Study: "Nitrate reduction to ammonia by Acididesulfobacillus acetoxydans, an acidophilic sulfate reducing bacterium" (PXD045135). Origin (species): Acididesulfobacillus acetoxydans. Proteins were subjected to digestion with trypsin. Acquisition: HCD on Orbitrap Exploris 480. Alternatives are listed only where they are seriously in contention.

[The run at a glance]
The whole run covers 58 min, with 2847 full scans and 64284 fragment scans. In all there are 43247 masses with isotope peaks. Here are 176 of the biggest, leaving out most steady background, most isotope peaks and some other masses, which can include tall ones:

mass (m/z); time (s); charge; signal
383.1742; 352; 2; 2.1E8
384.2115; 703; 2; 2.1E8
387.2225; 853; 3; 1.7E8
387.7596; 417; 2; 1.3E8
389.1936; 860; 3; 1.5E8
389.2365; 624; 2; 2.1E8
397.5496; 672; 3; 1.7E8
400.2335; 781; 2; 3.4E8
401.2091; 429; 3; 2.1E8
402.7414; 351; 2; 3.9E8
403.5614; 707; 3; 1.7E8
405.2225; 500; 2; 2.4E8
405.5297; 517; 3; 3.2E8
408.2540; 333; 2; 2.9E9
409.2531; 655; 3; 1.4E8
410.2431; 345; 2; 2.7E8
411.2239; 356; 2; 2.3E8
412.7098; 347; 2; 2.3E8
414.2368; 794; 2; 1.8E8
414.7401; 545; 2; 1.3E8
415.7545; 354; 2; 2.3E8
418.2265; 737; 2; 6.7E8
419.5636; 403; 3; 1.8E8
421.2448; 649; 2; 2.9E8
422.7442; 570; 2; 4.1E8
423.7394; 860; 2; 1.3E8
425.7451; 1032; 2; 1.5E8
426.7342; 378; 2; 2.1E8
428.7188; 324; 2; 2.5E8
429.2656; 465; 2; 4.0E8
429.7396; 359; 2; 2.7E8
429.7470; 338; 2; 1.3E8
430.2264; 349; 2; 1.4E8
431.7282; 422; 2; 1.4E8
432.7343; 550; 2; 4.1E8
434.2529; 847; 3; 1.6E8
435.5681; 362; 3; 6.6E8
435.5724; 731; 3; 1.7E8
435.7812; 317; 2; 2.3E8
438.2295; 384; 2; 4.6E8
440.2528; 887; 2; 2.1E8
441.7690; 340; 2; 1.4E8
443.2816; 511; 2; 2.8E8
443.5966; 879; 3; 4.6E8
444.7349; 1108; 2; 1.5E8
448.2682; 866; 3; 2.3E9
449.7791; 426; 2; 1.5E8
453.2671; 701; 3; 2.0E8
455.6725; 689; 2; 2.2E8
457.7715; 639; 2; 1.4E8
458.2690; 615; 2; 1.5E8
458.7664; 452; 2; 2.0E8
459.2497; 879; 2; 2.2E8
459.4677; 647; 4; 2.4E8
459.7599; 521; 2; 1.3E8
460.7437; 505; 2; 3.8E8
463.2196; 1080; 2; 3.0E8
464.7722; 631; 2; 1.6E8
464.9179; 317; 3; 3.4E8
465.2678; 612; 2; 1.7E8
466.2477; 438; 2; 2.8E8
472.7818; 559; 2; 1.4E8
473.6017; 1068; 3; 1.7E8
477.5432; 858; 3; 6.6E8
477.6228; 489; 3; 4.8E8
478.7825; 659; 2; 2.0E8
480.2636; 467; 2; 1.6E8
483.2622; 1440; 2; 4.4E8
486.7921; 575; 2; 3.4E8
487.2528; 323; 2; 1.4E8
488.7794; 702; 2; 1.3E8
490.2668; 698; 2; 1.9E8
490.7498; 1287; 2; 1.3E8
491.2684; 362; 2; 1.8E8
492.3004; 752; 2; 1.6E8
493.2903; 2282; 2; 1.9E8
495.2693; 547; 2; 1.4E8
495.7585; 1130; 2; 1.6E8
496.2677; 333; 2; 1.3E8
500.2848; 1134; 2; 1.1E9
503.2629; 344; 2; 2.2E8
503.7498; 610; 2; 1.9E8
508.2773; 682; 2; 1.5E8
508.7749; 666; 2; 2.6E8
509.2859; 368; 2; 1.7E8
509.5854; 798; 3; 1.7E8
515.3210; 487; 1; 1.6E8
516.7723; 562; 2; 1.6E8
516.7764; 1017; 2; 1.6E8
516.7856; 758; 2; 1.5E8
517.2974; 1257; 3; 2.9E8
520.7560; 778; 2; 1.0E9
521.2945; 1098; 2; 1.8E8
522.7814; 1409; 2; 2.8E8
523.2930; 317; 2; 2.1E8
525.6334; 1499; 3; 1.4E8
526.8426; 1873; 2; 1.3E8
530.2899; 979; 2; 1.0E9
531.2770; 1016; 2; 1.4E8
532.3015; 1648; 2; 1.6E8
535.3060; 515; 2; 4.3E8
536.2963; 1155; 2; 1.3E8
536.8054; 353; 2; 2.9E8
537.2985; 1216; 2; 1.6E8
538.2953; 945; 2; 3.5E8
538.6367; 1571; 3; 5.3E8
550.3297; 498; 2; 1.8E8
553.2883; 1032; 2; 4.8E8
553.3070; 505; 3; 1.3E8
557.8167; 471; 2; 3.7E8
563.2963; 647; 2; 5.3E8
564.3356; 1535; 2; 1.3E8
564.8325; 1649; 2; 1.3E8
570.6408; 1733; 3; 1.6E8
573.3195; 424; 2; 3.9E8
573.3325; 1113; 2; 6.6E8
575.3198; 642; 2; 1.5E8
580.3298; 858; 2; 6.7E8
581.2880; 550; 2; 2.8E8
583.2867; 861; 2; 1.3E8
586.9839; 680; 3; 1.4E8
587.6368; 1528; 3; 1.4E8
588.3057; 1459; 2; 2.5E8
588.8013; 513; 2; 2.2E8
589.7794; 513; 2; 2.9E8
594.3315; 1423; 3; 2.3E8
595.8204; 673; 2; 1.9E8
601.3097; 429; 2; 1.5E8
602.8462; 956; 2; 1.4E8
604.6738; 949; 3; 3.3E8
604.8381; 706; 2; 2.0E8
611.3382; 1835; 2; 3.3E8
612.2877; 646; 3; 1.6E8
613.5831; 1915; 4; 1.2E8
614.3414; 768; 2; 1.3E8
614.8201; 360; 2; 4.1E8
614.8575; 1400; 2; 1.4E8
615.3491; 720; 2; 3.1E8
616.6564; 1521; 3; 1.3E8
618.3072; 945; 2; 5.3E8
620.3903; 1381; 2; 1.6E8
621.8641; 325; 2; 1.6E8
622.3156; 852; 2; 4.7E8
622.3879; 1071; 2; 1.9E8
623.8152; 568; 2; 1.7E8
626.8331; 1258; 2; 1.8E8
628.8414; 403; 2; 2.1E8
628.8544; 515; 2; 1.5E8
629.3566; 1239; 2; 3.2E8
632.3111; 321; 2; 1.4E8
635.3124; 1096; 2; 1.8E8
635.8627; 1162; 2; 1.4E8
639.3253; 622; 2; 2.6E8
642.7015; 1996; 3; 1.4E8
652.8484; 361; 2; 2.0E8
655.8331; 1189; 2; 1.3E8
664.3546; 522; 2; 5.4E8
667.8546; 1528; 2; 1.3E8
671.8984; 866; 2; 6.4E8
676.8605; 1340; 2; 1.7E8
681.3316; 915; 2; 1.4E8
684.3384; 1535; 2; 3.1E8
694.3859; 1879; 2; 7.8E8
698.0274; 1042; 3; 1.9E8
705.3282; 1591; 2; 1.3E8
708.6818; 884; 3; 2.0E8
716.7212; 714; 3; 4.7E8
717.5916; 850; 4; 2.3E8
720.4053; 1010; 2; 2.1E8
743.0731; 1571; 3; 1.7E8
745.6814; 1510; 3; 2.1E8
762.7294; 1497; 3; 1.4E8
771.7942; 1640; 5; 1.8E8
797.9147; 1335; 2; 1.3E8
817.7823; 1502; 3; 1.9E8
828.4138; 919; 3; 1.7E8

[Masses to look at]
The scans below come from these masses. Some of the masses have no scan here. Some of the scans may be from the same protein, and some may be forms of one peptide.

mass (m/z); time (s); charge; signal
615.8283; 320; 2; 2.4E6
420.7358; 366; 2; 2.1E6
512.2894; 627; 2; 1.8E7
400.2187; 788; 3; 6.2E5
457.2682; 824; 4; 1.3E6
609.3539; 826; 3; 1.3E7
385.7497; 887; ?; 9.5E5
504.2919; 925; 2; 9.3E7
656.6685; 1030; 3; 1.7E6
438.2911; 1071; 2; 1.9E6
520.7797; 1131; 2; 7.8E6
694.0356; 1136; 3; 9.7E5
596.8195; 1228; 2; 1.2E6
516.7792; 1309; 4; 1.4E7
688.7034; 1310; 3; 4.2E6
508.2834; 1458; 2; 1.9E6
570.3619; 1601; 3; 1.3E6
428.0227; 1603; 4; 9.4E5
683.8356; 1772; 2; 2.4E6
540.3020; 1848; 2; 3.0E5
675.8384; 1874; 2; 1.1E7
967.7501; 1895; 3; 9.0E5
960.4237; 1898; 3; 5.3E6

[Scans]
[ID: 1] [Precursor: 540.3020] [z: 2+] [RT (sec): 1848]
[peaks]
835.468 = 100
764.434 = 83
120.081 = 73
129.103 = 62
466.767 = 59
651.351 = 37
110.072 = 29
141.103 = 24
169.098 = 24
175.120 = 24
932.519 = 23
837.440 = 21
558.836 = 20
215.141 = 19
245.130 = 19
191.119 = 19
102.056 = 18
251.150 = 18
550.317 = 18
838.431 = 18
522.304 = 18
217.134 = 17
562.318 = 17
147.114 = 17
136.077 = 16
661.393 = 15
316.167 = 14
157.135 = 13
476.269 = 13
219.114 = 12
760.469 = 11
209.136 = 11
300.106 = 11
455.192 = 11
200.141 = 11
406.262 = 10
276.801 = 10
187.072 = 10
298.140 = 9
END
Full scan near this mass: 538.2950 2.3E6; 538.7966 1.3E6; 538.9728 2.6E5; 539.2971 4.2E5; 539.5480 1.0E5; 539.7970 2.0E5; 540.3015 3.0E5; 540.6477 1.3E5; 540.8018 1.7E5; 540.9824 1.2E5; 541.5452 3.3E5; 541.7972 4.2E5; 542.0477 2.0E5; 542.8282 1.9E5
Candidates:
#1 FPALELAYR [99%]
From: 1-deoxy-D-xylulose 5-phosphate reductoisomerase (dxr, A0A8S0XZQ8)
Peak assignments: immonium E (102.056); immonium F (120.081); immonium Y (136.077); int. PA-CO (141.103); int. PA (169.098); y1 (175.120); a2 (217.134); b2 (245.130); b3 (316.167); y8++ (466.767); y4 (522.304); y5 (651.351); y6 (764.434); y7 (835.468); y8 (932.519)

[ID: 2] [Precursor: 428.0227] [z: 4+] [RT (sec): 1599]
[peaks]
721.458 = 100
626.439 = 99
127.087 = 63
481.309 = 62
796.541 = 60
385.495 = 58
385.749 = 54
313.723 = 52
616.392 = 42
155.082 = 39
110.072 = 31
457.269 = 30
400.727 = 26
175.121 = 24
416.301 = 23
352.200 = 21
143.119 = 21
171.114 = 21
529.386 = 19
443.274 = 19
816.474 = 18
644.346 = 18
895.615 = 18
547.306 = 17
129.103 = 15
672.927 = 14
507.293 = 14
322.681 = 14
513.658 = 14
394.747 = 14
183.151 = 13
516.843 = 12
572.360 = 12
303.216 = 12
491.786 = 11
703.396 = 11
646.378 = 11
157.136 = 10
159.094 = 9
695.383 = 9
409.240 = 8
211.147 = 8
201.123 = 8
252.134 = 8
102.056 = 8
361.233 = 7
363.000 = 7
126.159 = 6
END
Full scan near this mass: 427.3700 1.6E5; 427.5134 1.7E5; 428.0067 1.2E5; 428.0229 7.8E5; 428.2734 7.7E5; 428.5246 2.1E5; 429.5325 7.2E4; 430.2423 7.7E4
Candidates:
#1 LGPPLAQHVGIPLLKR [99%]
From: Uncharacterized protein (DEACI_2097, A0A8S0X586)
Peak assignments: immonium H (110.072); int. GP-CO (127.087); a2 (143.119); int. GP (155.082); b2 (171.114); y1 (175.121); int. PL-CO (183.151); int. PL (211.147); int. GPP (252.134); y2 (303.216); y5++ (313.723); y13++++ (361.233); y14++++ (385.495); y14++++ isotope (385.749); y3 (416.301); b9++ (457.269); y13+++ (481.309); int. PPLAQ (507.293); y14+++ (513.658); y9++ (516.843); y4 (529.386); int. PLAQH (547.306); y10-NH3++ (572.360); y11++ (616.392); y5 (626.439); y12++ (672.927); y13++ (721.458); y7 (796.541); y8 (895.615)

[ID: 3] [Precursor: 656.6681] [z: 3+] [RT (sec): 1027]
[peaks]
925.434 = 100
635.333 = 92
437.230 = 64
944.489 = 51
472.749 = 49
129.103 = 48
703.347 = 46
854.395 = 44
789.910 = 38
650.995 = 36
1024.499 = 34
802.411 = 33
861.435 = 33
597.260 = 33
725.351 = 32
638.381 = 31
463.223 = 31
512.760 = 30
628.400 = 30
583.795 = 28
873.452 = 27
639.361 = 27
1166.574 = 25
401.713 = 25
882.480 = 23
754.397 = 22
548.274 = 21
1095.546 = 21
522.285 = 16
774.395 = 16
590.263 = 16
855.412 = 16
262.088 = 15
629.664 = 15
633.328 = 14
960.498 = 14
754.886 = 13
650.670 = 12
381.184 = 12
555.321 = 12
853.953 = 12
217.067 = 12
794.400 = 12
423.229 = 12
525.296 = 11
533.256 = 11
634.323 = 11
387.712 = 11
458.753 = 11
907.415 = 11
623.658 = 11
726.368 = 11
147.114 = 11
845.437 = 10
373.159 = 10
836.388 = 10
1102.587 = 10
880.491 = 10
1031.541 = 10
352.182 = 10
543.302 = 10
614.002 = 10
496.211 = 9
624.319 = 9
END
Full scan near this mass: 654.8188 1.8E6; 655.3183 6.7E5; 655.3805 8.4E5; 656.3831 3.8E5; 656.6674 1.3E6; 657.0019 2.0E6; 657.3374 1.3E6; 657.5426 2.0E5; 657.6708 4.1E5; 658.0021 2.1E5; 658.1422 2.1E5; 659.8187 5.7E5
Candidates:
#1 M[Oxidation]NKAELVAAVAEKTDM[Oxidation]SK [99%]
From: Bacterial DNA-binding protein (DEACI_0534, A0A8S0X396)
Peak assignments: y1-H2O (129.103); y1 (147.114); b2 (262.088); b6++ (352.182); b3-NH3 (373.159); y3 (381.184); b7++ (401.713); b8++ (437.230); y8++ (463.223); b9++ (472.749); y4 (496.211); y9++ (512.760); b10++ (522.285); y5-CH4SO (533.256); y10++ (548.274); y11++ (583.795); b5 (590.263); y5 (597.260); y12-H2O++ (624.319); y12++ (633.328); prec-CH4SO+++ (635.333); prec-H2O+++ (650.670); prec-NH3+++ (650.995); b6 (703.347); y6 (725.351); y14++ (754.397); y15++ (789.910); b15++ (794.400); b7 (802.411); y7-H2O (836.388); y16-NH3++ (845.437); y16++ (853.953); y7 (854.395); y8-CH4SO (861.435); b8 (873.452); b9-CH4SO (880.491); y8-H2O (907.415); y8 (925.434); b9 (944.489); y9-CH4SO (960.498); y9 (1024.499); y10-CH4SO (1031.541); y10 (1095.546); y11-CH4SO (1102.587); y11 (1166.574)

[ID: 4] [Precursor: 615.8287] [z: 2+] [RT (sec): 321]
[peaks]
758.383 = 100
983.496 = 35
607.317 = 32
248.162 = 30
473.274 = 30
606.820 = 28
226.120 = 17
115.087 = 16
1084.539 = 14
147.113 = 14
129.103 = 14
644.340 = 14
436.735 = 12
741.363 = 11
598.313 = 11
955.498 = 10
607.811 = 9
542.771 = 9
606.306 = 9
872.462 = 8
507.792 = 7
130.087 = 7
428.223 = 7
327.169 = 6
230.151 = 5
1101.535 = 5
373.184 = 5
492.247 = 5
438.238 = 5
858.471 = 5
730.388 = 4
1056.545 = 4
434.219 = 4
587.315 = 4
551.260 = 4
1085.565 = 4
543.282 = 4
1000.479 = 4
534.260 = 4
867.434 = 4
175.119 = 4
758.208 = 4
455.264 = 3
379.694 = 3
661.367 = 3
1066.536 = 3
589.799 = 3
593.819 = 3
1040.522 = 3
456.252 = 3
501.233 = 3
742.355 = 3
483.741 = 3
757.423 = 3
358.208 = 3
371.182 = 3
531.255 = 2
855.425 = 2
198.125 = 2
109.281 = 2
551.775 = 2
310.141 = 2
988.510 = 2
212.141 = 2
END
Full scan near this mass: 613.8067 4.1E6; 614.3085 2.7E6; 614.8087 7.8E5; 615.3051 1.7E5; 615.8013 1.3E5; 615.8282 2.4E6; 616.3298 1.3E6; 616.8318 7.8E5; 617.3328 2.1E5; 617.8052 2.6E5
Candidates:
#1 SERTGLNPQTK [99%]
From: Bacterial DNA-binding protein (DEACI_0534, A0A8S0X396)
Peak assignments: y1-H2O (129.103); y1-NH3 (130.087); y1 (147.113); int. PQ-CO (198.125); int. PQ (226.120); y2-H2O (230.151); y2 (248.162); int. PQT (327.169); y3-H2O (358.208); b7-NH3++ (371.182); b3 (373.184); b7++ (379.694); b8++ (428.223); y4-H2O (455.264); y4-NH3 (456.252); y4 (473.274); b9-NH3++ (483.741); b9++ (492.247); y9++ (507.792); b5 (531.255); b10-NH3++ (534.260); b10++ (542.771); y5 (587.315); prec-H2O++ (606.820); prec-NH3++ (607.317); b6 (644.340); a7 (730.388); b7-NH3 (741.363); y7 (757.423); b7 (758.383); b8 (855.425); y8 (858.471); a9 (955.498); b9 (983.496); a10 (1056.545); b10-H2O (1066.536); b10 (1084.539)

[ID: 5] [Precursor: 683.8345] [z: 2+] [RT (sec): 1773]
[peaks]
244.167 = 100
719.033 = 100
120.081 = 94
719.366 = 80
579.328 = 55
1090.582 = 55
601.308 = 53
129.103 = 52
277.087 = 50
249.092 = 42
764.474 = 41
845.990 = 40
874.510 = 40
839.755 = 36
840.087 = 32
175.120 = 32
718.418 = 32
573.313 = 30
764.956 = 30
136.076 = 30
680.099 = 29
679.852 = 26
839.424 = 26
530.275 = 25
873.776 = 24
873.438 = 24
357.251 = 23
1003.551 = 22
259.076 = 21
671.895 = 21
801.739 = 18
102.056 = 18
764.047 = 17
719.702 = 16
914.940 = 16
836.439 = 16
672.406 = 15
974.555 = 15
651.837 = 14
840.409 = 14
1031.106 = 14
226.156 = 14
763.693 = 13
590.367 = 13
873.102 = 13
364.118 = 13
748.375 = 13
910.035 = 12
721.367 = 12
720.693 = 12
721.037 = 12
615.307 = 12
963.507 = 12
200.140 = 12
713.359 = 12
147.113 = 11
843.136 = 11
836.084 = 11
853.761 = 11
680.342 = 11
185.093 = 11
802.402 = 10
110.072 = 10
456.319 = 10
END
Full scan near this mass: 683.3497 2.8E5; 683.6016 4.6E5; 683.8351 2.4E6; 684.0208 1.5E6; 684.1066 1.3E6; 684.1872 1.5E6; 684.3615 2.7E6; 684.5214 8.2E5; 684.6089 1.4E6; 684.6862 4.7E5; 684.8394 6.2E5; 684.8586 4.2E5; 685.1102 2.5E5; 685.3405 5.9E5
Candidates:
#1 M[Oxidation]ESEGVFDVLPK [99%]
From: Small ribosomal subunit protein uS2 (rpsB, A0A8S0Y3Y4)
Peak assignments: immonium E (102.056); immonium F (120.081); y1-H2O (129.103); y1 (147.113); y2-H2O (226.156); y2 (244.167); a2 (249.092); b2-H2O (259.076); b2 (277.087); y3 (357.251); b3 (364.118); y4 (456.319); y11-H2O++ (601.308); prec-CH4SO++ (651.837); y6 (718.418); y8 (874.510); y9 (1003.551); y10 (1090.582)

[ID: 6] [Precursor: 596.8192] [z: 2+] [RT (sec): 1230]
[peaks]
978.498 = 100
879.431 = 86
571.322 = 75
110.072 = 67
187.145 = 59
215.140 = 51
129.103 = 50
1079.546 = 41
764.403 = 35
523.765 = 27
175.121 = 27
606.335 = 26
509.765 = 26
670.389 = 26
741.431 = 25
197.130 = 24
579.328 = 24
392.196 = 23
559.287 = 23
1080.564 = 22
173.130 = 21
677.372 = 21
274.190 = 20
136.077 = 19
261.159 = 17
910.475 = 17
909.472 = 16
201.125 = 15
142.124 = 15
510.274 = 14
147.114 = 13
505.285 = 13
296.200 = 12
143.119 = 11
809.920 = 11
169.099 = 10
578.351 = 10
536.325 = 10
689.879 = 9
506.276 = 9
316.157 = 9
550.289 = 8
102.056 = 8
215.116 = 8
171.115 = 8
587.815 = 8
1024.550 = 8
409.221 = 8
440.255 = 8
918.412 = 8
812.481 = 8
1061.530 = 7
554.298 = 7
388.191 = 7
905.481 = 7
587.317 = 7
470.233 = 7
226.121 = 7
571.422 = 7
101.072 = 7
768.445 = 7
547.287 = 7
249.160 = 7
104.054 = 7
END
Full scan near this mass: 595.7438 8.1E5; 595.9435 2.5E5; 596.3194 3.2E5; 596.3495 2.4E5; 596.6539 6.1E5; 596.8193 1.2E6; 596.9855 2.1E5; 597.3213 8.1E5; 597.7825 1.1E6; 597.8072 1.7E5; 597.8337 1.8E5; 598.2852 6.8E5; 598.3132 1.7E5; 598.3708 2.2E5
Candidates:
#1 ITVDSATLMNK [99%]
From: 1-deoxy-D-xylulose 5-phosphate reductoisomerase (dxr, A0A8S0XZQ8)
Peak assignments: immonium M (104.054); y1-H2O (129.103); y1 (147.114); int. TV-CO (173.130); a2 (187.145); b2-H2O (197.130); int. TV (201.125); b2 (215.140); y2 (261.159); b3-H2O (296.200); y3 (392.196); y4 (505.285); b6 (587.317); prec-H2O++ (587.815); y5 (606.335); y6 (677.372); y7 (764.403); y8 (879.431); y9 (978.498); y10-H2O (1061.530); y10 (1079.546)
Further peaks fit a co-eluting peptide: GTLHWVSAGHAVPAEVR [z=3] - y1 (175.121); y2 (274.190); b4 (409.221); y5 (571.322); y6 (670.389); y7 (741.431)

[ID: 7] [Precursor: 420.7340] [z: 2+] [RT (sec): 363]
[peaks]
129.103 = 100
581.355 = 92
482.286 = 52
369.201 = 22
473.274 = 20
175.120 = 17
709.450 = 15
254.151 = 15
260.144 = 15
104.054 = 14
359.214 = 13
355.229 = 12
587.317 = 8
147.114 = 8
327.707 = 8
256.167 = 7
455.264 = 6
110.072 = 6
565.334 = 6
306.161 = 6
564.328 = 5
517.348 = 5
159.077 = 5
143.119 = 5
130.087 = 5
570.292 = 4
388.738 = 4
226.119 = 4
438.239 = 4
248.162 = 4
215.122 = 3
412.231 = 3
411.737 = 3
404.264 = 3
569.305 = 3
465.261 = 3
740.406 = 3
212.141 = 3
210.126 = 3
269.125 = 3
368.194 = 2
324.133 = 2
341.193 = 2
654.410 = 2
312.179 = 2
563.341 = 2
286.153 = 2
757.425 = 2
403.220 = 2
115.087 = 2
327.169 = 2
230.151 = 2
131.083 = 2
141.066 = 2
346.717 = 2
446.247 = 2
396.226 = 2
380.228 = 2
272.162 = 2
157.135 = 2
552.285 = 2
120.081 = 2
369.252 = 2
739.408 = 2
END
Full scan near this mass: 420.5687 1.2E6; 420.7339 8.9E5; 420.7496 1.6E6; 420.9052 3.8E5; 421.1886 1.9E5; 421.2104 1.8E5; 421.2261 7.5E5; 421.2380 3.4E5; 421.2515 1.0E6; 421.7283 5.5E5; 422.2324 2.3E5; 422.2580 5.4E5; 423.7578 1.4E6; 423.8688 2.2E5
Compared with scan 4, the neutral mass is about 390.19 Da lighter. The peaks in common include scan 4's y1, y2, y4, y5 and y7. Moved by the same mass: that scan's b5 to 141.066 (b2 here), b6 to 254.151 (b3 here), b7 to 368.194 (b4 here).
Candidates:
#1 T[Dehydrated]GLNPQTK [85%]
From: Bacterial DNA-binding protein (DEACI_0534, A0A8S0X396)
Peak assignments: y1-H2O (129.103); y1-NH3 (130.087); b2 (141.066); y1 (147.114); y2-H2O (230.151); y2 (248.162); b3 (254.151); b4 (368.194); y4-H2O (455.264); y4 (473.274); y5-H2O (569.305); y5-NH3 (570.292); y5 (587.317); y7-H2O (739.408); y7 (757.425)

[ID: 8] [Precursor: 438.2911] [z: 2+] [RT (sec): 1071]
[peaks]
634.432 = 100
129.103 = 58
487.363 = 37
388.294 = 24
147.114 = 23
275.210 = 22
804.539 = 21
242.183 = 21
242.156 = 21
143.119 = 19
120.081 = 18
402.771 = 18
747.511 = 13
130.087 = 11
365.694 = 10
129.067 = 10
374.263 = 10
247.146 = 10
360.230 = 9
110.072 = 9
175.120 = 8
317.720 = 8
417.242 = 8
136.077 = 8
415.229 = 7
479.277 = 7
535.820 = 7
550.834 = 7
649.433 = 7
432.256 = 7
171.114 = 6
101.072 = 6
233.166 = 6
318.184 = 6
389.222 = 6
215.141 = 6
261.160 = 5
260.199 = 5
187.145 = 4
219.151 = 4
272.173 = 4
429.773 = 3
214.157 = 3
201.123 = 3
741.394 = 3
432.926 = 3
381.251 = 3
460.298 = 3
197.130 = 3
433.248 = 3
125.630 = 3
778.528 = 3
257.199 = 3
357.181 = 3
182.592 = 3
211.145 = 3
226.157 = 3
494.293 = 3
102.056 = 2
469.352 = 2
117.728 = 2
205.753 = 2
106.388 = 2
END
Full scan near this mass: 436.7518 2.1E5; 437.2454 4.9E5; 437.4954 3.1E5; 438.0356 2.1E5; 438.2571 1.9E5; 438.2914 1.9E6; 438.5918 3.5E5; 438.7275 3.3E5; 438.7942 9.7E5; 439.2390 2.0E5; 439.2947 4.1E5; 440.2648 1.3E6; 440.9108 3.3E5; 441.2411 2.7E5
Candidates:
#1 AGIFVLKK [99%]
From: Uncharacterized protein (DEACI_2097, A0A8S0X586)
Peak assignments: a2 (101.072); immonium F (120.081); b2 (129.067); y1-H2O (129.103); y1-NH3 (130.087); int. GI-CO (143.119); y1 (147.114); int. GI (171.114); a3 (214.157); int. FV-CO (219.151); int. IF-CO (233.166); int. FV (247.146); y2-H2O (257.199); int. IF (261.160); y2 (275.210); y5++ (317.720); int. GIF (318.184); int. IFV (360.230); y6++ (374.263); y3 (388.294); b4 (389.222); y7++ (402.771); y4-H2O (469.352); y4 (487.363); y5 (634.432); y6 (747.511); y7 (804.539)

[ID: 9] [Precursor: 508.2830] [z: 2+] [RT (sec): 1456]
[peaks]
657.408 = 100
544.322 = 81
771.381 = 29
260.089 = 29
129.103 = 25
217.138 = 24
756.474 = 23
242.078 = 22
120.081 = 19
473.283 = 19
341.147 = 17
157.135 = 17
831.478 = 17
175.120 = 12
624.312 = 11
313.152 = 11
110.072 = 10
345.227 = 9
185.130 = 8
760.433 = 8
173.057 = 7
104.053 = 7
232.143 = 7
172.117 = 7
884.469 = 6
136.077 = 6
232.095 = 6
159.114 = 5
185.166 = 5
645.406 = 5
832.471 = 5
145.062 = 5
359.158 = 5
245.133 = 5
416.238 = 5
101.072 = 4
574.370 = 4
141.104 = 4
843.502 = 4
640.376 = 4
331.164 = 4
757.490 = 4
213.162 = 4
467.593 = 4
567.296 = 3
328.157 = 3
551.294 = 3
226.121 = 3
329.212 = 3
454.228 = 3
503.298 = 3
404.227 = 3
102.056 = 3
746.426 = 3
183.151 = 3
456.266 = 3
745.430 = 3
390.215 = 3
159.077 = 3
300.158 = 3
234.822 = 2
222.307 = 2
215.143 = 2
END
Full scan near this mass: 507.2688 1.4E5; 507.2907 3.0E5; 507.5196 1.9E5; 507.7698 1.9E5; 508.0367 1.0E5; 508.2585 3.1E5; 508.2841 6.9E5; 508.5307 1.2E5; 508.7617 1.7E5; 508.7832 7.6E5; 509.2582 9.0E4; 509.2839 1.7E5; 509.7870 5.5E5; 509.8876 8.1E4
Candidates:
#1 DGSVLAQLGR [99%]
From: 1-deoxy-D-xylulose 5-phosphate reductoisomerase (dxr, A0A8S0XZQ8)
Peak assignments: immonium Q (101.072); a2 (145.062); int. LA-CO (157.135); b2 (173.057); y1 (175.120); int. LA (185.130); int. VL-CO (185.166); int. VL (213.162); a3 (232.095); y2 (232.143); b3-H2O (242.078); b3 (260.089); y6++ (329.212); a4 (331.164); b4-H2O (341.147); y3 (345.227); b4 (359.158); b5-H2O (454.228); y4-NH3 (456.266); y4 (473.283); y5 (544.322); y6-NH3 (640.376); y6 (657.408); y7 (756.474); y8 (843.502)
Further peaks fit a co-eluting peptide: MLFGYTQR [z=2] - b2 (245.133); y3 (404.227); y4 (567.296); y5 (624.312); y6 (771.381); y7 (884.469)

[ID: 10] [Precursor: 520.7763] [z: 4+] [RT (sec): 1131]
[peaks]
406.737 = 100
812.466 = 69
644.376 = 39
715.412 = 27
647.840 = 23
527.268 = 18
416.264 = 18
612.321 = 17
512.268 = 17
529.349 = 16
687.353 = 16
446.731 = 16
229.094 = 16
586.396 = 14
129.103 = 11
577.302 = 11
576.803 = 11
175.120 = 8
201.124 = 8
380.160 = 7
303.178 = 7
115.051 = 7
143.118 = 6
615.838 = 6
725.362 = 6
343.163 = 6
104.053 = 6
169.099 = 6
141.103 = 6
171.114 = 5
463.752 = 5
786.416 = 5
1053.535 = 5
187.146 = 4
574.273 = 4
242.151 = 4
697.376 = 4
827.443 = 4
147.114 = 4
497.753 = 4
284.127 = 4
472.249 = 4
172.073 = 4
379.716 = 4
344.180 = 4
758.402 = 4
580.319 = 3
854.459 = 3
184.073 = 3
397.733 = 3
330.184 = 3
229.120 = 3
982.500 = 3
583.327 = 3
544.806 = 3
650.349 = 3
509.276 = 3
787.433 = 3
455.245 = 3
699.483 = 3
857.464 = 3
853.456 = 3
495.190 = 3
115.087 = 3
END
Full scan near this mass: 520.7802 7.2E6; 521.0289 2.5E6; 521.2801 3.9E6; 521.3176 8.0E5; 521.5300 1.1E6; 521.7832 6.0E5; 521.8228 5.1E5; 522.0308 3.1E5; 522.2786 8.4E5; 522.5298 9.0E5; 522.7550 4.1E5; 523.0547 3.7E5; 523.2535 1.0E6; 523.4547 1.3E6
Candidates:
#1 MNKAELVAAVAEKTDM[Oxidation]SKK [99%]
From: Bacterial DNA-binding protein (DEACI_0534, A0A8S0X396)
Peak assignments: immonium M (104.053); y1-H2O (129.103); y1 (147.114); int. VAA (242.151); b6++ (344.180); y4 (509.276); y9++ (527.268); y10-CH4SO++ (544.806); b5 (574.273); y10++ (576.803); y10++ isotope (577.302); y11-CH4SO++ (580.319); y11++ (612.321); y12-CH4SO++ (615.838); y12++ (647.840); y18+++ (650.349); b6 (687.353); y13++ (697.376); y6 (725.362); b7 (786.416); y7 (853.456); b8 (857.464); y8 (982.500); y9 (1053.535)
Further peaks fit a co-eluting peptide: GGNPADILQR [z=2] - b2 (115.051); y1 (175.120); b3 (229.094); y2 (303.178); y3 (416.264); y4 (529.349); y5 (644.376); y6 (715.412); y7 (812.466)

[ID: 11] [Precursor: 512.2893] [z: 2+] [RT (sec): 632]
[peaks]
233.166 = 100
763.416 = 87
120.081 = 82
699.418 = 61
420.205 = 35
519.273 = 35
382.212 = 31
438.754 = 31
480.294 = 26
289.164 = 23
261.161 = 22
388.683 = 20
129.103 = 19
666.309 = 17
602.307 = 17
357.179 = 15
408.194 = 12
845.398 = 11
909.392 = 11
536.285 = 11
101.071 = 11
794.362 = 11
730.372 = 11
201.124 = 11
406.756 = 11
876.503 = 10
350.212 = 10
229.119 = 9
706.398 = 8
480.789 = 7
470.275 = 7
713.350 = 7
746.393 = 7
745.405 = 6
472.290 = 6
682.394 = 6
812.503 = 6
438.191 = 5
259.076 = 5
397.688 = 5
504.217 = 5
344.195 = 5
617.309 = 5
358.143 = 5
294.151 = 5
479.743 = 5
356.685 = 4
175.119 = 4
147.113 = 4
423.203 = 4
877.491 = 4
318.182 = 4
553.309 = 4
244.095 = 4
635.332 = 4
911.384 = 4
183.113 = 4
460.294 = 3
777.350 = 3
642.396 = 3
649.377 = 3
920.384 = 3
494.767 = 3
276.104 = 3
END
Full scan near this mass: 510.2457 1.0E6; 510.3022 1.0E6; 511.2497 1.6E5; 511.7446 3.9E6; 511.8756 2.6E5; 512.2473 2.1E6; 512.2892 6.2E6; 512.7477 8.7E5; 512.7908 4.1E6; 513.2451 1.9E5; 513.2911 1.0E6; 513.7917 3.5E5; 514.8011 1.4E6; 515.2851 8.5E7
Candidates:
#1 FLGGIKNM[Oxidation]K [99%]
From: Small ribosomal subunit protein uS2 (rpsB, A0A8S0Y3Y4)
Peak assignments: immonium F (120.081); y1-H2O (129.103); y1 (147.113); a2 (233.166); b2 (261.161); y2 (294.151); b3 (318.182); y3-CH4SO (344.195); y7-CH4SO++ (350.212); y7++ (382.212); y8-CH4SO++ (406.756); y3 (408.194); y8++ (438.754); b5-H2O (470.275); y4-CH4SO (472.290); y4 (536.285); y6-CH4SO (642.396); y5 (649.377); y7-CH4SO (699.418); y6 (706.398); y7-NH3 (746.393); y7 (763.416); y8-CH4SO (812.503); y8 (876.503)
Further peaks fit a co-eluting peptide: LDQM[Oxidation]VMGGR [z=2] - y1 (175.119); b2 (229.119); y3 (289.164); b3 (357.179); y4 (420.205); b4 (504.217); y5 (519.273); y6 (666.309); y8 (909.392)

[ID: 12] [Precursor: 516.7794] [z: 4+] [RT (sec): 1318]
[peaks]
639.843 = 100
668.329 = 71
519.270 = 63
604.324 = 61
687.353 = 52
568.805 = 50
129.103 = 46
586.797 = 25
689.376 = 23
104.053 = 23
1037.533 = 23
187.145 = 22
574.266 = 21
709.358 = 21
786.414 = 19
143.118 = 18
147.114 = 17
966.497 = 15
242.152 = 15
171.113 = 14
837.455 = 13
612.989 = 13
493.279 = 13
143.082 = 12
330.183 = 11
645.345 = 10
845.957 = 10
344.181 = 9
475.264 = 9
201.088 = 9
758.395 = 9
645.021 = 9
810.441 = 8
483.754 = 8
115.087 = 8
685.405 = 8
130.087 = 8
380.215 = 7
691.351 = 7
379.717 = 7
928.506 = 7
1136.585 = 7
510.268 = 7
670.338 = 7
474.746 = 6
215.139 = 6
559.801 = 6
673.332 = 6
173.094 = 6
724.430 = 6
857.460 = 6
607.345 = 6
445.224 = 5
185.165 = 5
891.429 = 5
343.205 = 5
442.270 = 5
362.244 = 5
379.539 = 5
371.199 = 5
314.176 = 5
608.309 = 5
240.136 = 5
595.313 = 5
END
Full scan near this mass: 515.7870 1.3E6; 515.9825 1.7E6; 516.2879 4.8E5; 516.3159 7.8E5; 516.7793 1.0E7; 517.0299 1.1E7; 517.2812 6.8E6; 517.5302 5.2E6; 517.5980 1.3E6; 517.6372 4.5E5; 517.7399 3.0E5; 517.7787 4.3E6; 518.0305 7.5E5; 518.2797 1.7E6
Against scan 10, this peptide measures about 15.99 Da lighter. The peaks in common include that scan's b5, b6, b6++, b7, b8 and y1. Shifted by that mass: that scan's y4 to 493.279, y6 to 709.358, y7 to 837.455, y8 to 966.497, y9 to 1037.533.
Candidates:
#1 MNKAELVAAVAEKTDMSKK [99%]
From: Bacterial DNA-binding protein (DEACI_0534, A0A8S0X396)
Peak assignments: immonium M (104.053); int. AA-CO (115.087); y1-H2O (129.103); y1-NH3 (130.087); int. AA (143.082); int. VA-CO (143.118); y1 (147.114); int. VA (171.113); int. AE-CO (173.094); int. AE (201.088); int. VAA (242.152); b6++ (344.181); y3 (362.244); y10+++ (379.539); int. KAEL (442.270); b4 (445.224); y8-H2O++ (474.746); y8++ (483.754); y4 (493.279); y9-H2O++ (510.268); y9++ (519.270); y10-H2O++ (559.801); y10++ (568.805); b5 (574.266); y11-H2O++ (595.313); y11++ (604.324); y5 (608.309); y12++ (639.843); y18+++ (645.021); b6 (687.353); y13++ (689.376); y6-H2O (691.351); y6 (709.358); b7 (786.414); y15++ (810.441); y7 (837.455); y16++ (845.957); b8 (857.460); b9 (928.506); y8 (966.497); y9 (1037.533)

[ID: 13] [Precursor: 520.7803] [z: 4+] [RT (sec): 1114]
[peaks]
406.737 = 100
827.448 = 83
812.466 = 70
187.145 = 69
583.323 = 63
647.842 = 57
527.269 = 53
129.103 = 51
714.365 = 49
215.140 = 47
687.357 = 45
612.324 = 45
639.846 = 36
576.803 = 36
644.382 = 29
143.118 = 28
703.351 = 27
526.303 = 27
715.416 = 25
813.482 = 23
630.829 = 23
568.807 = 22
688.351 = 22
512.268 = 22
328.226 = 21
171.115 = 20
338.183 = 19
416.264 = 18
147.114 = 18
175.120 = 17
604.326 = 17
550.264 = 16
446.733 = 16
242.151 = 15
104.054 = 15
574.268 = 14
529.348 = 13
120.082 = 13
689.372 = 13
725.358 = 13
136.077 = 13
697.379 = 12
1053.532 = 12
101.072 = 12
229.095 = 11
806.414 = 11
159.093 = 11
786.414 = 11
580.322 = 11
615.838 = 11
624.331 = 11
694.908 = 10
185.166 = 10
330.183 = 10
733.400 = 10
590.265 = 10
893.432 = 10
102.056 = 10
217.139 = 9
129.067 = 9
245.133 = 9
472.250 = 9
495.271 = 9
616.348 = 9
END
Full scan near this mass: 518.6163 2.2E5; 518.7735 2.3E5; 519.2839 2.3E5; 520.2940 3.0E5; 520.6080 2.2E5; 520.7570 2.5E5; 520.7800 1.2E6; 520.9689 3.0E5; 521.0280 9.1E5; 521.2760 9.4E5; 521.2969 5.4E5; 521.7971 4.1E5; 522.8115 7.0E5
The same precursor as scan 10 and at about the same time. The peaks in common include scan 10's y1, y6, y9, y9++, y10++, y11++, y12++ and y13++.
Candidates:
#1 MNKAELVAAVAEKTDM[Oxidation]SKK [90%]
From: Bacterial DNA-binding protein (DEACI_0534, A0A8S0X396)
Peak assignments: immonium E (102.056); immonium M (104.054); y1-H2O (129.103); y1 (147.114); int. VAA (242.151); y9-CH4SO++ (495.271); y9++ (527.269); b5 (574.268); y10++ (576.803); y11-CH4SO++ (580.322); y11++ (612.324); y12-CH4SO++ (615.838); y12++ (647.842); b6 (687.357); y13++ (697.379); y6 (725.358); b7 (786.414); y9 (1053.532)
Further peaks fit a co-eluting peptide: GGNPADILQR [z=2] - y1 (175.120); b3 (229.095); y3 (416.264); y4 (529.348); y6 (715.416); y7 (812.466)

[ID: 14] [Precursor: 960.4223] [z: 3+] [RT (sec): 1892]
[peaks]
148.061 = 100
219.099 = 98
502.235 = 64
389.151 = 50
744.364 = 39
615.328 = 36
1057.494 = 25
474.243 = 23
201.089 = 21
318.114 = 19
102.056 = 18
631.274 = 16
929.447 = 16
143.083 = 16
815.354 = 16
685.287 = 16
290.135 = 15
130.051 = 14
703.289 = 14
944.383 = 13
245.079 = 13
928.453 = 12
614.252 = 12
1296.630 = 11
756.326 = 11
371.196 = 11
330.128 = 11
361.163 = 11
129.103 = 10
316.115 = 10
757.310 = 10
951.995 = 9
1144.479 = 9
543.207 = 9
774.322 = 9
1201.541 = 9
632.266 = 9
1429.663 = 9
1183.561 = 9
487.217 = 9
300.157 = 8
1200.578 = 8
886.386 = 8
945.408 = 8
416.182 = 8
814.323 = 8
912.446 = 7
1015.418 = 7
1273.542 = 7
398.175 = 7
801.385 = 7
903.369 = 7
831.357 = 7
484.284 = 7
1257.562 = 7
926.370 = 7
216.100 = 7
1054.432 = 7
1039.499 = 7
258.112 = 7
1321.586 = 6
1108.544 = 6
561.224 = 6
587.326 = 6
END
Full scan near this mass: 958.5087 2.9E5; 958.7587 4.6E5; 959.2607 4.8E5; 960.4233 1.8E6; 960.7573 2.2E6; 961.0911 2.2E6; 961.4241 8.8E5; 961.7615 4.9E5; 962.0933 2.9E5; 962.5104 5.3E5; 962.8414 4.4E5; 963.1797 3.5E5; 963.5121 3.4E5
Candidates:
#1 MADAILEGQQGSLDEAEEASENTEAAAE [90%]
From: Small ribosomal subunit protein uS2 (rpsB, A0A8S0Y3Y4)
Peak assignments: immonium E (102.056); y1-H2O (130.051); int. AA (143.083); y1 (148.061); y2-H2O (201.089); int. NT (216.100); y2 (219.099); int. DE (245.079); int. ADA (258.112); y3 (290.135); int. DAI (300.157); int. DEA (316.115); b3 (318.114); int. ADAI (371.196); b4 (389.151); int. NTEA (416.182); a5 (474.243); b5 (502.235); b7 (744.364); b8 (801.385); y9-H2O (903.369); b9 (929.447); b10-H2O (1039.499); b10 (1057.494); b13-H2O (1296.630); b14 (1429.663)

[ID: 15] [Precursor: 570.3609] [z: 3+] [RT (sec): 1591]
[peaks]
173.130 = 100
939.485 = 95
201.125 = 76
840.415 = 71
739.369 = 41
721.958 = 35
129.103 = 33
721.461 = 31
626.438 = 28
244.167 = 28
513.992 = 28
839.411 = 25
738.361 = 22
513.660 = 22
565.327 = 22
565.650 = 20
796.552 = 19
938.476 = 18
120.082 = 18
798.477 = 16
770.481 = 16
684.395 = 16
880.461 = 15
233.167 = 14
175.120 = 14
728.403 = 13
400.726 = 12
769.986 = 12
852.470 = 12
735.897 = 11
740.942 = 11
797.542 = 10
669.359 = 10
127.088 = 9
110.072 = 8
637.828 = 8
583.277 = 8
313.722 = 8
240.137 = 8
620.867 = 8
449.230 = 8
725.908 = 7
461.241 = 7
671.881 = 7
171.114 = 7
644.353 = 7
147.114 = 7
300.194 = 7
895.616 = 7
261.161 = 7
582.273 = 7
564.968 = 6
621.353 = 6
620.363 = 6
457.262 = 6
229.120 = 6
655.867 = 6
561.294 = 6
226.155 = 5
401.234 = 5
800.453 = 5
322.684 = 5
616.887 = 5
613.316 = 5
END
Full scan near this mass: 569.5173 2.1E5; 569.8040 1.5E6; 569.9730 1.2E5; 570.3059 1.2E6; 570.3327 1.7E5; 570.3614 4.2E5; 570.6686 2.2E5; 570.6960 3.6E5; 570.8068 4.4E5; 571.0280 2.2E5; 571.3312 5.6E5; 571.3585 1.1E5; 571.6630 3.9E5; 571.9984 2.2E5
Same neutral mass as scan 2, in a different charge state and at about the same time. The peaks in common include that scan's b9++, y1, y5, y5++, y7, y8, y13++ and y14+++.
Candidates:
#1 LGPPLAQHVGIPLLKR [90%]
From: Uncharacterized protein (DEACI_2097, A0A8S0X586)
Peak assignments: immonium H (110.072); b2 (171.114); y1 (175.120); y5++ (313.722); b9++ (457.262); y14+++ (513.660); y14+++ isotope (513.992); y5 (626.438); y13++ (721.461); y13++ isotope (721.958); y14++ (769.986); y14++ isotope (770.481); y7 (796.552); y8 (895.616)
Further peaks fit a co-eluting peptide: TVVTGVEMFR [z=2] - b2 (201.125); b3 (300.194); y4 (582.273); y6 (738.361); y7 (839.411)

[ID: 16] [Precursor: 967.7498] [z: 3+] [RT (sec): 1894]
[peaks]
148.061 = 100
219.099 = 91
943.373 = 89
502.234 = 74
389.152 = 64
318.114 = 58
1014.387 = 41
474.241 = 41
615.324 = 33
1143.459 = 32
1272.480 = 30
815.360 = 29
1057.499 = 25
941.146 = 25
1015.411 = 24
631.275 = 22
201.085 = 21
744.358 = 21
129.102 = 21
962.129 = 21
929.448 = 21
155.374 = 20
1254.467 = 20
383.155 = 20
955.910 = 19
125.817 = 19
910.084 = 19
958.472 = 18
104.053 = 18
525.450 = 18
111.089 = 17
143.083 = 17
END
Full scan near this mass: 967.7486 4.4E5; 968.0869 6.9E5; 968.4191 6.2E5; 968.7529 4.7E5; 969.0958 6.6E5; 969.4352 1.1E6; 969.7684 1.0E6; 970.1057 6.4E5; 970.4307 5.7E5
Candidates:
#1 MADAILEGQQGSLDEAEEASENTEAAAE with a sodium ion in place of a proton (+21.982 Da) (unlocalised) [40%]
From: Small ribosomal subunit protein uS2 (rpsB, A0A8S0Y3Y4), if the peptide is right
Peak assignments: immonium M (104.053); int. AA (143.083); y1 (148.061); y2-H2O (201.085); y2 (219.099); b3 (318.114); b4 (389.152); a5 (474.241); b5 (502.234); b6 (615.324); b7 (744.358); b9 (929.448); y9 (943.373); y10 (1014.387); b10 (1057.499); y11 (1143.459); y12-H2O (1254.467); y12 (1272.480)

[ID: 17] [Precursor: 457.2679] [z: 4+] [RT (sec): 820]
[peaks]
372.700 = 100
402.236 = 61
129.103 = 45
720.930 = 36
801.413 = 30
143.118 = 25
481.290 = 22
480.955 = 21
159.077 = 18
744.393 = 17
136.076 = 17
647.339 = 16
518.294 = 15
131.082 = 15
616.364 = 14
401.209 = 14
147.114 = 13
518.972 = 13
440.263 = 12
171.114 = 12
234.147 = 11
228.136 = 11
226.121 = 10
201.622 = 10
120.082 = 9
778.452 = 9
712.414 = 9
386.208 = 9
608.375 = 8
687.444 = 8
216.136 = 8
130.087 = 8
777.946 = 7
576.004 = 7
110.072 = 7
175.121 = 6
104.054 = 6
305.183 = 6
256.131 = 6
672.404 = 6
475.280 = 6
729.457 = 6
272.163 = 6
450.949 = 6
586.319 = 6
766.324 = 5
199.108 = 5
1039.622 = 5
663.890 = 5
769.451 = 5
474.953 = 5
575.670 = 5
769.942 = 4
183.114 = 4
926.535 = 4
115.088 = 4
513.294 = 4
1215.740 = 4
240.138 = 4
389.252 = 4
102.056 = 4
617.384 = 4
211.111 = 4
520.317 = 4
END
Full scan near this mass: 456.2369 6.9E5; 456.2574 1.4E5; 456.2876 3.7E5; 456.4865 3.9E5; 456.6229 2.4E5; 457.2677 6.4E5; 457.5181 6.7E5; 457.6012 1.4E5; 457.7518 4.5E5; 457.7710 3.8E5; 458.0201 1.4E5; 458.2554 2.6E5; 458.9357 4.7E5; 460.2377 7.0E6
Candidates:
#1 TGLNPQTKEKITIPASK [99%]
From: Bacterial DNA-binding protein (DEACI_0534, A0A8S0X396)
Peak assignments: immonium E (102.056); y1-H2O (129.103); y1-NH3 (130.087); a2 (131.082); y1 (147.114); b2 (159.077); y4++ (201.622); y2-H2O (216.136); y2 (234.147); int. PAS (256.131); b3 (272.163); y3 (305.183); b4 (386.208); y4 (402.236); y13+++ (480.955); y13+++ isotope (481.290); y14+++ (518.972); y16+++ (575.670); y16+++ isotope (576.004); y11++ (608.375); y6 (616.364); y12-NH3++ (663.890); y12++ (672.404); y13-NH3++ (712.414); y13++ (720.930); y7 (729.457); y14++ (777.946); y14++ isotope (778.452); y11 (1215.740)
Further peaks fit a co-eluting peptide: LGPEEITR [z=2] - b2 (171.114); y1 (175.121); y3 (389.252); y4 (518.294); y5 (647.339); y6 (744.393); y7 (801.413)

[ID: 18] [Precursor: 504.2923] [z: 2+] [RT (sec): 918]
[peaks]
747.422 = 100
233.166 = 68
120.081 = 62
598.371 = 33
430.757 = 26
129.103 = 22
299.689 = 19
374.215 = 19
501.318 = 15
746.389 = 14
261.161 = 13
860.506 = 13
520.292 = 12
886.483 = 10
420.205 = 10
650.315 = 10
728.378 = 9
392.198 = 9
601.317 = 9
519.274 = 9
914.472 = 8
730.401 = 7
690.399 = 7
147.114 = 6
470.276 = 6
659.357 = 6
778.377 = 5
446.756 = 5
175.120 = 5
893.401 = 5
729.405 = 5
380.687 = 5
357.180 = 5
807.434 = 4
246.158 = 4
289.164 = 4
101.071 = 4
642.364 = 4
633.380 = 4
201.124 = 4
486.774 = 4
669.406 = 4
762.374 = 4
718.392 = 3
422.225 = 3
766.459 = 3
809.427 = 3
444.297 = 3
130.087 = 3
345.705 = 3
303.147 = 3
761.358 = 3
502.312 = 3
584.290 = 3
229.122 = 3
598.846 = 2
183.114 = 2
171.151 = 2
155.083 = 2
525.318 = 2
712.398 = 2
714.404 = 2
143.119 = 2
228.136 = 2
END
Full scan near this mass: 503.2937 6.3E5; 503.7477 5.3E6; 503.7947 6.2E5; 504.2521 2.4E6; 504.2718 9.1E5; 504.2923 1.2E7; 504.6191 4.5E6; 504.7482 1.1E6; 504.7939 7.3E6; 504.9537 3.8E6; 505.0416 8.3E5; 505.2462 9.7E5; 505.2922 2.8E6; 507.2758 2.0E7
Against scan 11, this peptide measures about 15.99 Da lighter. Recurring here: scan 11's b2 and y1. Moved by the same mass: that scan's y3 to 392.198, y4 to 520.292, y5 to 633.380, y6 to 690.399, y7 to 747.422.
Candidates:
#1 FLGGIKNMK [99%]
From: Small ribosomal subunit protein uS2 (rpsB, A0A8S0Y3Y4)
Peak assignments: immonium F (120.081); y1-H2O (129.103); y1-NH3 (130.087); y1 (147.114); int. LGG (228.136); a2 (233.166); b2 (261.161); b6-H2O++ (299.689); y6++ (345.705); y7++ (374.215); y3 (392.198); y8++ (430.757); b5-H2O (470.276); y4 (520.292); b6-H2O (598.371); y5 (633.380); y6 (690.399); y7-NH3 (730.401); y7 (747.422); y8 (860.506)
Further peaks fit a co-eluting peptide: YRPIESPAPGVVAR [z=3] - y1 (175.120); y2 (246.158); y4 (444.297); y5 (501.318); b5 (659.357); y7 (669.406); b6 (746.389); y8 (766.459); b8 (914.472)

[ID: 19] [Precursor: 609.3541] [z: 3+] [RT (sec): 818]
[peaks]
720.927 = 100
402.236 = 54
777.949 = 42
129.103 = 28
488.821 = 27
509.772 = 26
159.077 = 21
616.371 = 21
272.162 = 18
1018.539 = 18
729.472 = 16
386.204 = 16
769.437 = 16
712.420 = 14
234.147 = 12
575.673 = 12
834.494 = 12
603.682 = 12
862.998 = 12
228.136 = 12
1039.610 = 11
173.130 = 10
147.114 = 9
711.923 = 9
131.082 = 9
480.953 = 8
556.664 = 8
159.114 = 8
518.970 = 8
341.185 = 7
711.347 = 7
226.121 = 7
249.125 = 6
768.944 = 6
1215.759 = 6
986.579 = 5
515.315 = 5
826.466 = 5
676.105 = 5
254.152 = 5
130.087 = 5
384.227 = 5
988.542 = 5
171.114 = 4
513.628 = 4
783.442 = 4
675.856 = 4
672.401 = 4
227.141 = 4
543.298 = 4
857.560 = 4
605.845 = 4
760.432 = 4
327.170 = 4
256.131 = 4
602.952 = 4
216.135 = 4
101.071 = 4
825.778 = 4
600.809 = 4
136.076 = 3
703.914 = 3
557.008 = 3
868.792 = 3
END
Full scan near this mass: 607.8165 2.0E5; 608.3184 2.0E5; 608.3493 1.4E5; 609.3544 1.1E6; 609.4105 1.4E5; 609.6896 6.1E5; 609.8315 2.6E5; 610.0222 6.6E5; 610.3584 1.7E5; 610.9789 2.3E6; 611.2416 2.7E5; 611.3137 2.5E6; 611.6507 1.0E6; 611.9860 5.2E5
Same neutral mass as scan 17, in a different charge state and at about the same time. Recurring here: scan 17's y2, y4, y6, y12++, y13++, y14++, y14+++ and y16+++.
Candidates:
#1 TGLNPQTKEKITIPASK [99%]
From: Bacterial DNA-binding protein (DEACI_0534, A0A8S0X396)
Peak assignments: immonium Q (101.071); y1-H2O (129.103); y1-NH3 (130.087); a2 (131.082); y1 (147.114); b2 (159.077); int. GL (171.114); y2-H2O (216.135); int. PQ (226.121); int. LN (228.136); y2 (234.147); b3-H2O (254.152); int. PAS (256.131); b3 (272.162); int. PQT (327.170); y4-H2O (384.227); b4 (386.204); y4 (402.236); y5 (515.315); y14+++ (518.970); y15+++ (556.664); y16+++ (575.673); prec-NH3+++ (603.682); b11++ (605.845); y6 (616.371); y12++ (672.401); b13-H2O++ (703.914); y13-H2O++ (711.923); y7-NH3 (712.420); y13++ (720.927); y14-H2O++ (768.944); y14-NH3++ (769.437); y14++ (777.949); y15++ (834.494); y8 (857.560); y16++ (862.998); y9 (986.579)

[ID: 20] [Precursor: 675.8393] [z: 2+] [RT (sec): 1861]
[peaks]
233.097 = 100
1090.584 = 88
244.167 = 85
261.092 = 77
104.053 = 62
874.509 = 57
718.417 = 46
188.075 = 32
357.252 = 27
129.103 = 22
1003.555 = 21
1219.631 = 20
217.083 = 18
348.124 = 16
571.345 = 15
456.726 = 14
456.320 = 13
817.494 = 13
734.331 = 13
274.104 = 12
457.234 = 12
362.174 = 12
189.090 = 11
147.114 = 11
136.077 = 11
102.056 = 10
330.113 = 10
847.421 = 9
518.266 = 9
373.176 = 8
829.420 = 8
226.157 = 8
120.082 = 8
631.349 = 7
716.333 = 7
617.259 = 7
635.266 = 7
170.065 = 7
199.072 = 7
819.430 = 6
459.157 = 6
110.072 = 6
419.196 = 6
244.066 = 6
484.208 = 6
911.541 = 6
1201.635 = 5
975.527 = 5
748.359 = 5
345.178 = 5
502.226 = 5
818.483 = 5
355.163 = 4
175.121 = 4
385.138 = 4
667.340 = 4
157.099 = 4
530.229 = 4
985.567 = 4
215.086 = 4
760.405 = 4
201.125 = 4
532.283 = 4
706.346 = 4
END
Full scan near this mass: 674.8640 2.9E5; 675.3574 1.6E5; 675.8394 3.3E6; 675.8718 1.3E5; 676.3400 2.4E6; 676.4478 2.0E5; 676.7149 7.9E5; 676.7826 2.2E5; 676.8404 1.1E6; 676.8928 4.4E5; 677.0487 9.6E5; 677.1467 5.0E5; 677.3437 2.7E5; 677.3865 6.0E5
Compared with scan 5, the neutral mass is about 15.99 Da lighter. Shared peaks include scan 5's y1, y2, y3, y4, y6, y8, y9 and y10. Shifted by that mass: scan 5's b2 to 261.092, b3 to 348.124.
Candidates:
#1 MESEGVFDVLPK [99%]
From: Small ribosomal subunit protein uS2 (rpsB, A0A8S0Y3Y4)
Peak assignments: immonium E (102.056); immonium M (104.053); immonium F (120.082); y1-H2O (129.103); y1 (147.114); int. GV (157.099); int. ES-CO (189.090); int. ES-H2O (199.072); int. ES (217.083); y2-H2O (226.157); a2 (233.097); y2 (244.167); b2 (261.092); int. SEG (274.104); b3-H2O (330.113); b3 (348.124); y3 (357.252); int. VFD (362.174); int. SEGV (373.176); int. GVFD (419.196); y4 (456.320); b4-H2O (459.157); y5 (571.345); y6 (718.417); y7 (817.494); y8 (874.509); y9 (1003.555); y10 (1090.584); y11 (1219.631)

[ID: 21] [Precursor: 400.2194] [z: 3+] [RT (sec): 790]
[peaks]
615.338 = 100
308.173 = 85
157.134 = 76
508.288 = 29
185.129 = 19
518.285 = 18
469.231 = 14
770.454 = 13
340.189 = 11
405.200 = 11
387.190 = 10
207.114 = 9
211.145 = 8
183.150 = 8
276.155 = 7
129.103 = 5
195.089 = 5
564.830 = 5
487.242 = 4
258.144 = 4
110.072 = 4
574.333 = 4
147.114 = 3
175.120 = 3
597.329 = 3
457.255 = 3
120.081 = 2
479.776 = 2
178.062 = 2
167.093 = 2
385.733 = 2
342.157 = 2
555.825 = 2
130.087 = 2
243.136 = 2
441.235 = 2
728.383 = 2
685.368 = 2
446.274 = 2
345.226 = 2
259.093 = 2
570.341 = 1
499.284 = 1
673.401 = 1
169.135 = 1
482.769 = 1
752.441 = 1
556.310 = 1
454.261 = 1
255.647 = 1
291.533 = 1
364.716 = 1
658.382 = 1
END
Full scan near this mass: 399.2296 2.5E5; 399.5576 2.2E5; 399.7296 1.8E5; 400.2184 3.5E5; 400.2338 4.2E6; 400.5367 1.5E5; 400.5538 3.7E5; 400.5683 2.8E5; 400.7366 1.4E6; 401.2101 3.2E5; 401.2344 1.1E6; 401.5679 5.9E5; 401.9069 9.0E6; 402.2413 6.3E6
Candidates:
#1 SFGHPVGATGLR [90%]
From: Non-specific lipid-transfer protein (DEACI_1866, A0A8S0VWT5)
Peak assignments: immonium H (110.072); immonium F (120.081); y1 (175.120); a2 (207.114); y3 (345.226); y8++ (385.733); y4 (446.274); y9++ (454.261); y10++ (482.769); y11++ (556.310); y6 (574.333); y7 (673.401); y8-H2O (752.441); y8 (770.454)

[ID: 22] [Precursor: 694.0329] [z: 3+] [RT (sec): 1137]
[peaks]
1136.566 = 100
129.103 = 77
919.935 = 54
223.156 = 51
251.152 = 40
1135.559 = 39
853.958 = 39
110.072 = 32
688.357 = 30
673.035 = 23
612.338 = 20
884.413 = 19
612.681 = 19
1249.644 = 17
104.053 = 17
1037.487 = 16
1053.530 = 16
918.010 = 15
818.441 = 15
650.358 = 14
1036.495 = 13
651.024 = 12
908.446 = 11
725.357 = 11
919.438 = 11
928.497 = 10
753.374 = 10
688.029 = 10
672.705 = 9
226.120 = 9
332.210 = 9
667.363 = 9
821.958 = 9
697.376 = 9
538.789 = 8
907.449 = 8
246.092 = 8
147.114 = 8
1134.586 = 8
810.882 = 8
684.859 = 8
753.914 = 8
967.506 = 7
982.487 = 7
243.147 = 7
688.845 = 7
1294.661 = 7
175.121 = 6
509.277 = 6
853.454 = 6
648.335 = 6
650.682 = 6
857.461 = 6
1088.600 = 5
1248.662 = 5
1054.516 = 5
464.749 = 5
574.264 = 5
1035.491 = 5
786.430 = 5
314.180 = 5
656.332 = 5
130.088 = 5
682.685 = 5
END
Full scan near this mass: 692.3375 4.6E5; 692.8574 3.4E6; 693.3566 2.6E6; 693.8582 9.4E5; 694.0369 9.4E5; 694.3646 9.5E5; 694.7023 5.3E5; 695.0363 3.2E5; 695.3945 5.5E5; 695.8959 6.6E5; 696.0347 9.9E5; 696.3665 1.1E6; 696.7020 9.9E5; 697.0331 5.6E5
The same neutral mass as scan 10, at another charge and at about the same time. The peaks in common include that scan's y1, y4, y6, y7, y8, y9, y13++ and y18+++.
Candidates:
#1 MNKAELVAAVAEKTDM[Oxidation]SKK [99%]
From: Bacterial DNA-binding protein (DEACI_0534, A0A8S0X396)
Peak assignments: immonium M (104.053); y1-H2O (129.103); y1-NH3 (130.088); y1 (147.114); b2 (246.092); b9++ (464.749); y4 (509.277); b5 (574.264); y17+++ (612.338); y18+++ (650.358); prec-CH4SO+++ (672.705); prec-H2O+++ (688.029); prec-NH3+++ (688.357); y13++ (697.376); y6 (725.357); y14++ (753.914); b7 (786.430); y15++ (818.441); y16-CH4SO++ (821.958); y7 (853.454); y16++ (853.958); b8 (857.461); y17++ (918.010); b9 (928.497); b18++ (967.506); y8 (982.487); y9-NH3 (1036.495); y9 (1053.530); y10-CH4SO (1088.600); y10-H2O (1134.586); y10-NH3 (1135.559); y12 (1294.661)

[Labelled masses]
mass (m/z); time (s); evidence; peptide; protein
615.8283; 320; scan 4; SERTGLNPQTK; Bacterial DNA-binding protein (A0A8S0X396)
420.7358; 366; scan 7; T[Dehydrated]GLNPQTK; Bacterial DNA-binding protein (A0A8S0X396)
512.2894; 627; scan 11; FLGGIKNM[Oxidation]K; rpsB
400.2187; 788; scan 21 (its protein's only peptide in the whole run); SFGHPVGATGLR; Non-specific lipid-transfer protein (A0A8S0VWT5) (rests on one peptide)
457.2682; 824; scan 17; TGLNPQTKEKITIPASK; Bacterial DNA-binding protein (A0A8S0X396)
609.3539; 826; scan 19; TGLNPQTKEKITIPASK; Bacterial DNA-binding protein (A0A8S0X396)
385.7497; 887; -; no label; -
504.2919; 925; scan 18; FLGGIKNMK; rpsB
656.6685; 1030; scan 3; M[Oxidation]NKAELVAAVAEKTDM[Oxidation]SK; Bacterial DNA-binding protein (A0A8S0X396)
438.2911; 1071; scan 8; AGIFVLKK; Uncharacterized protein (A0A8S0X586)
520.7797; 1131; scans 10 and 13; MNKAELVAAVAEKTDM[Oxidation]SKK; Bacterial DNA-binding protein (A0A8S0X396)
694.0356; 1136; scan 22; MNKAELVAAVAEKTDM[Oxidation]SKK; Bacterial DNA-binding protein (A0A8S0X396)
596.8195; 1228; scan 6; ITVDSATLMNK; dxr
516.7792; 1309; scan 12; MNKAELVAAVAEKTDMSKK; Bacterial DNA-binding protein (A0A8S0X396)
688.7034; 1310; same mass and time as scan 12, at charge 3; MNKAELVAAVAEKTDMSKK; Bacterial DNA-binding protein (A0A8S0X396)
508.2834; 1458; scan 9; DGSVLAQLGR; dxr
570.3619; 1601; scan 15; LGPPLAQHVGIPLLKR; Uncharacterized protein (A0A8S0X586)
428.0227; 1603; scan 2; LGPPLAQHVGIPLLKR; Uncharacterized protein (A0A8S0X586)
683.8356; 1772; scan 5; M[Oxidation]ESEGVFDVLPK; rpsB
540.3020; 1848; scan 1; FPALELAYR; dxr
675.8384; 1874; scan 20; MESEGVFDVLPK; rpsB
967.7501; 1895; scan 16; MADAILEGQQGSLDEAEEASENTEAAAE with a sodium ion in place of a proton (+21.982 Da); the site is not settled (only a guess); rpsB, if the peptide is right
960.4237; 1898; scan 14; MADAILEGQQGSLDEAEEASENTEAAAE; rpsB

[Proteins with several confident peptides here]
- Scans 1, 6 and 9: 3 peptides of 1-deoxy-D-xylulose 5-phosphate reductoisomerase (dxr, A0A8S0XZQ8). These scans cover residues 205-215, 251-260 and 301-309 of its 382 residues.
- Scans 2, 8 and 15: 2 peptides of Uncharacterized protein (DEACI_2097, A0A8S0X586). These scans cover residues 194-209 and 218-225 of its 228 residues.
- Scans 3, 4, 7, 10, 12, 13, 17, 19 and 22: 5 peptides of Bacterial DNA-binding protein (DEACI_0534, A0A8S0X396). These scans cover residues 1-19 and 56-75 of its 91 residues.
- Scans 5, 11, 14, 18 and 20: 3 peptides of Small ribosomal subunit protein uS2 (rpsB, A0A8S0Y3Y4). These scans cover residues 120-131, 147-155 and 217-244 of its 244 residues. Scan 16 may belong here too.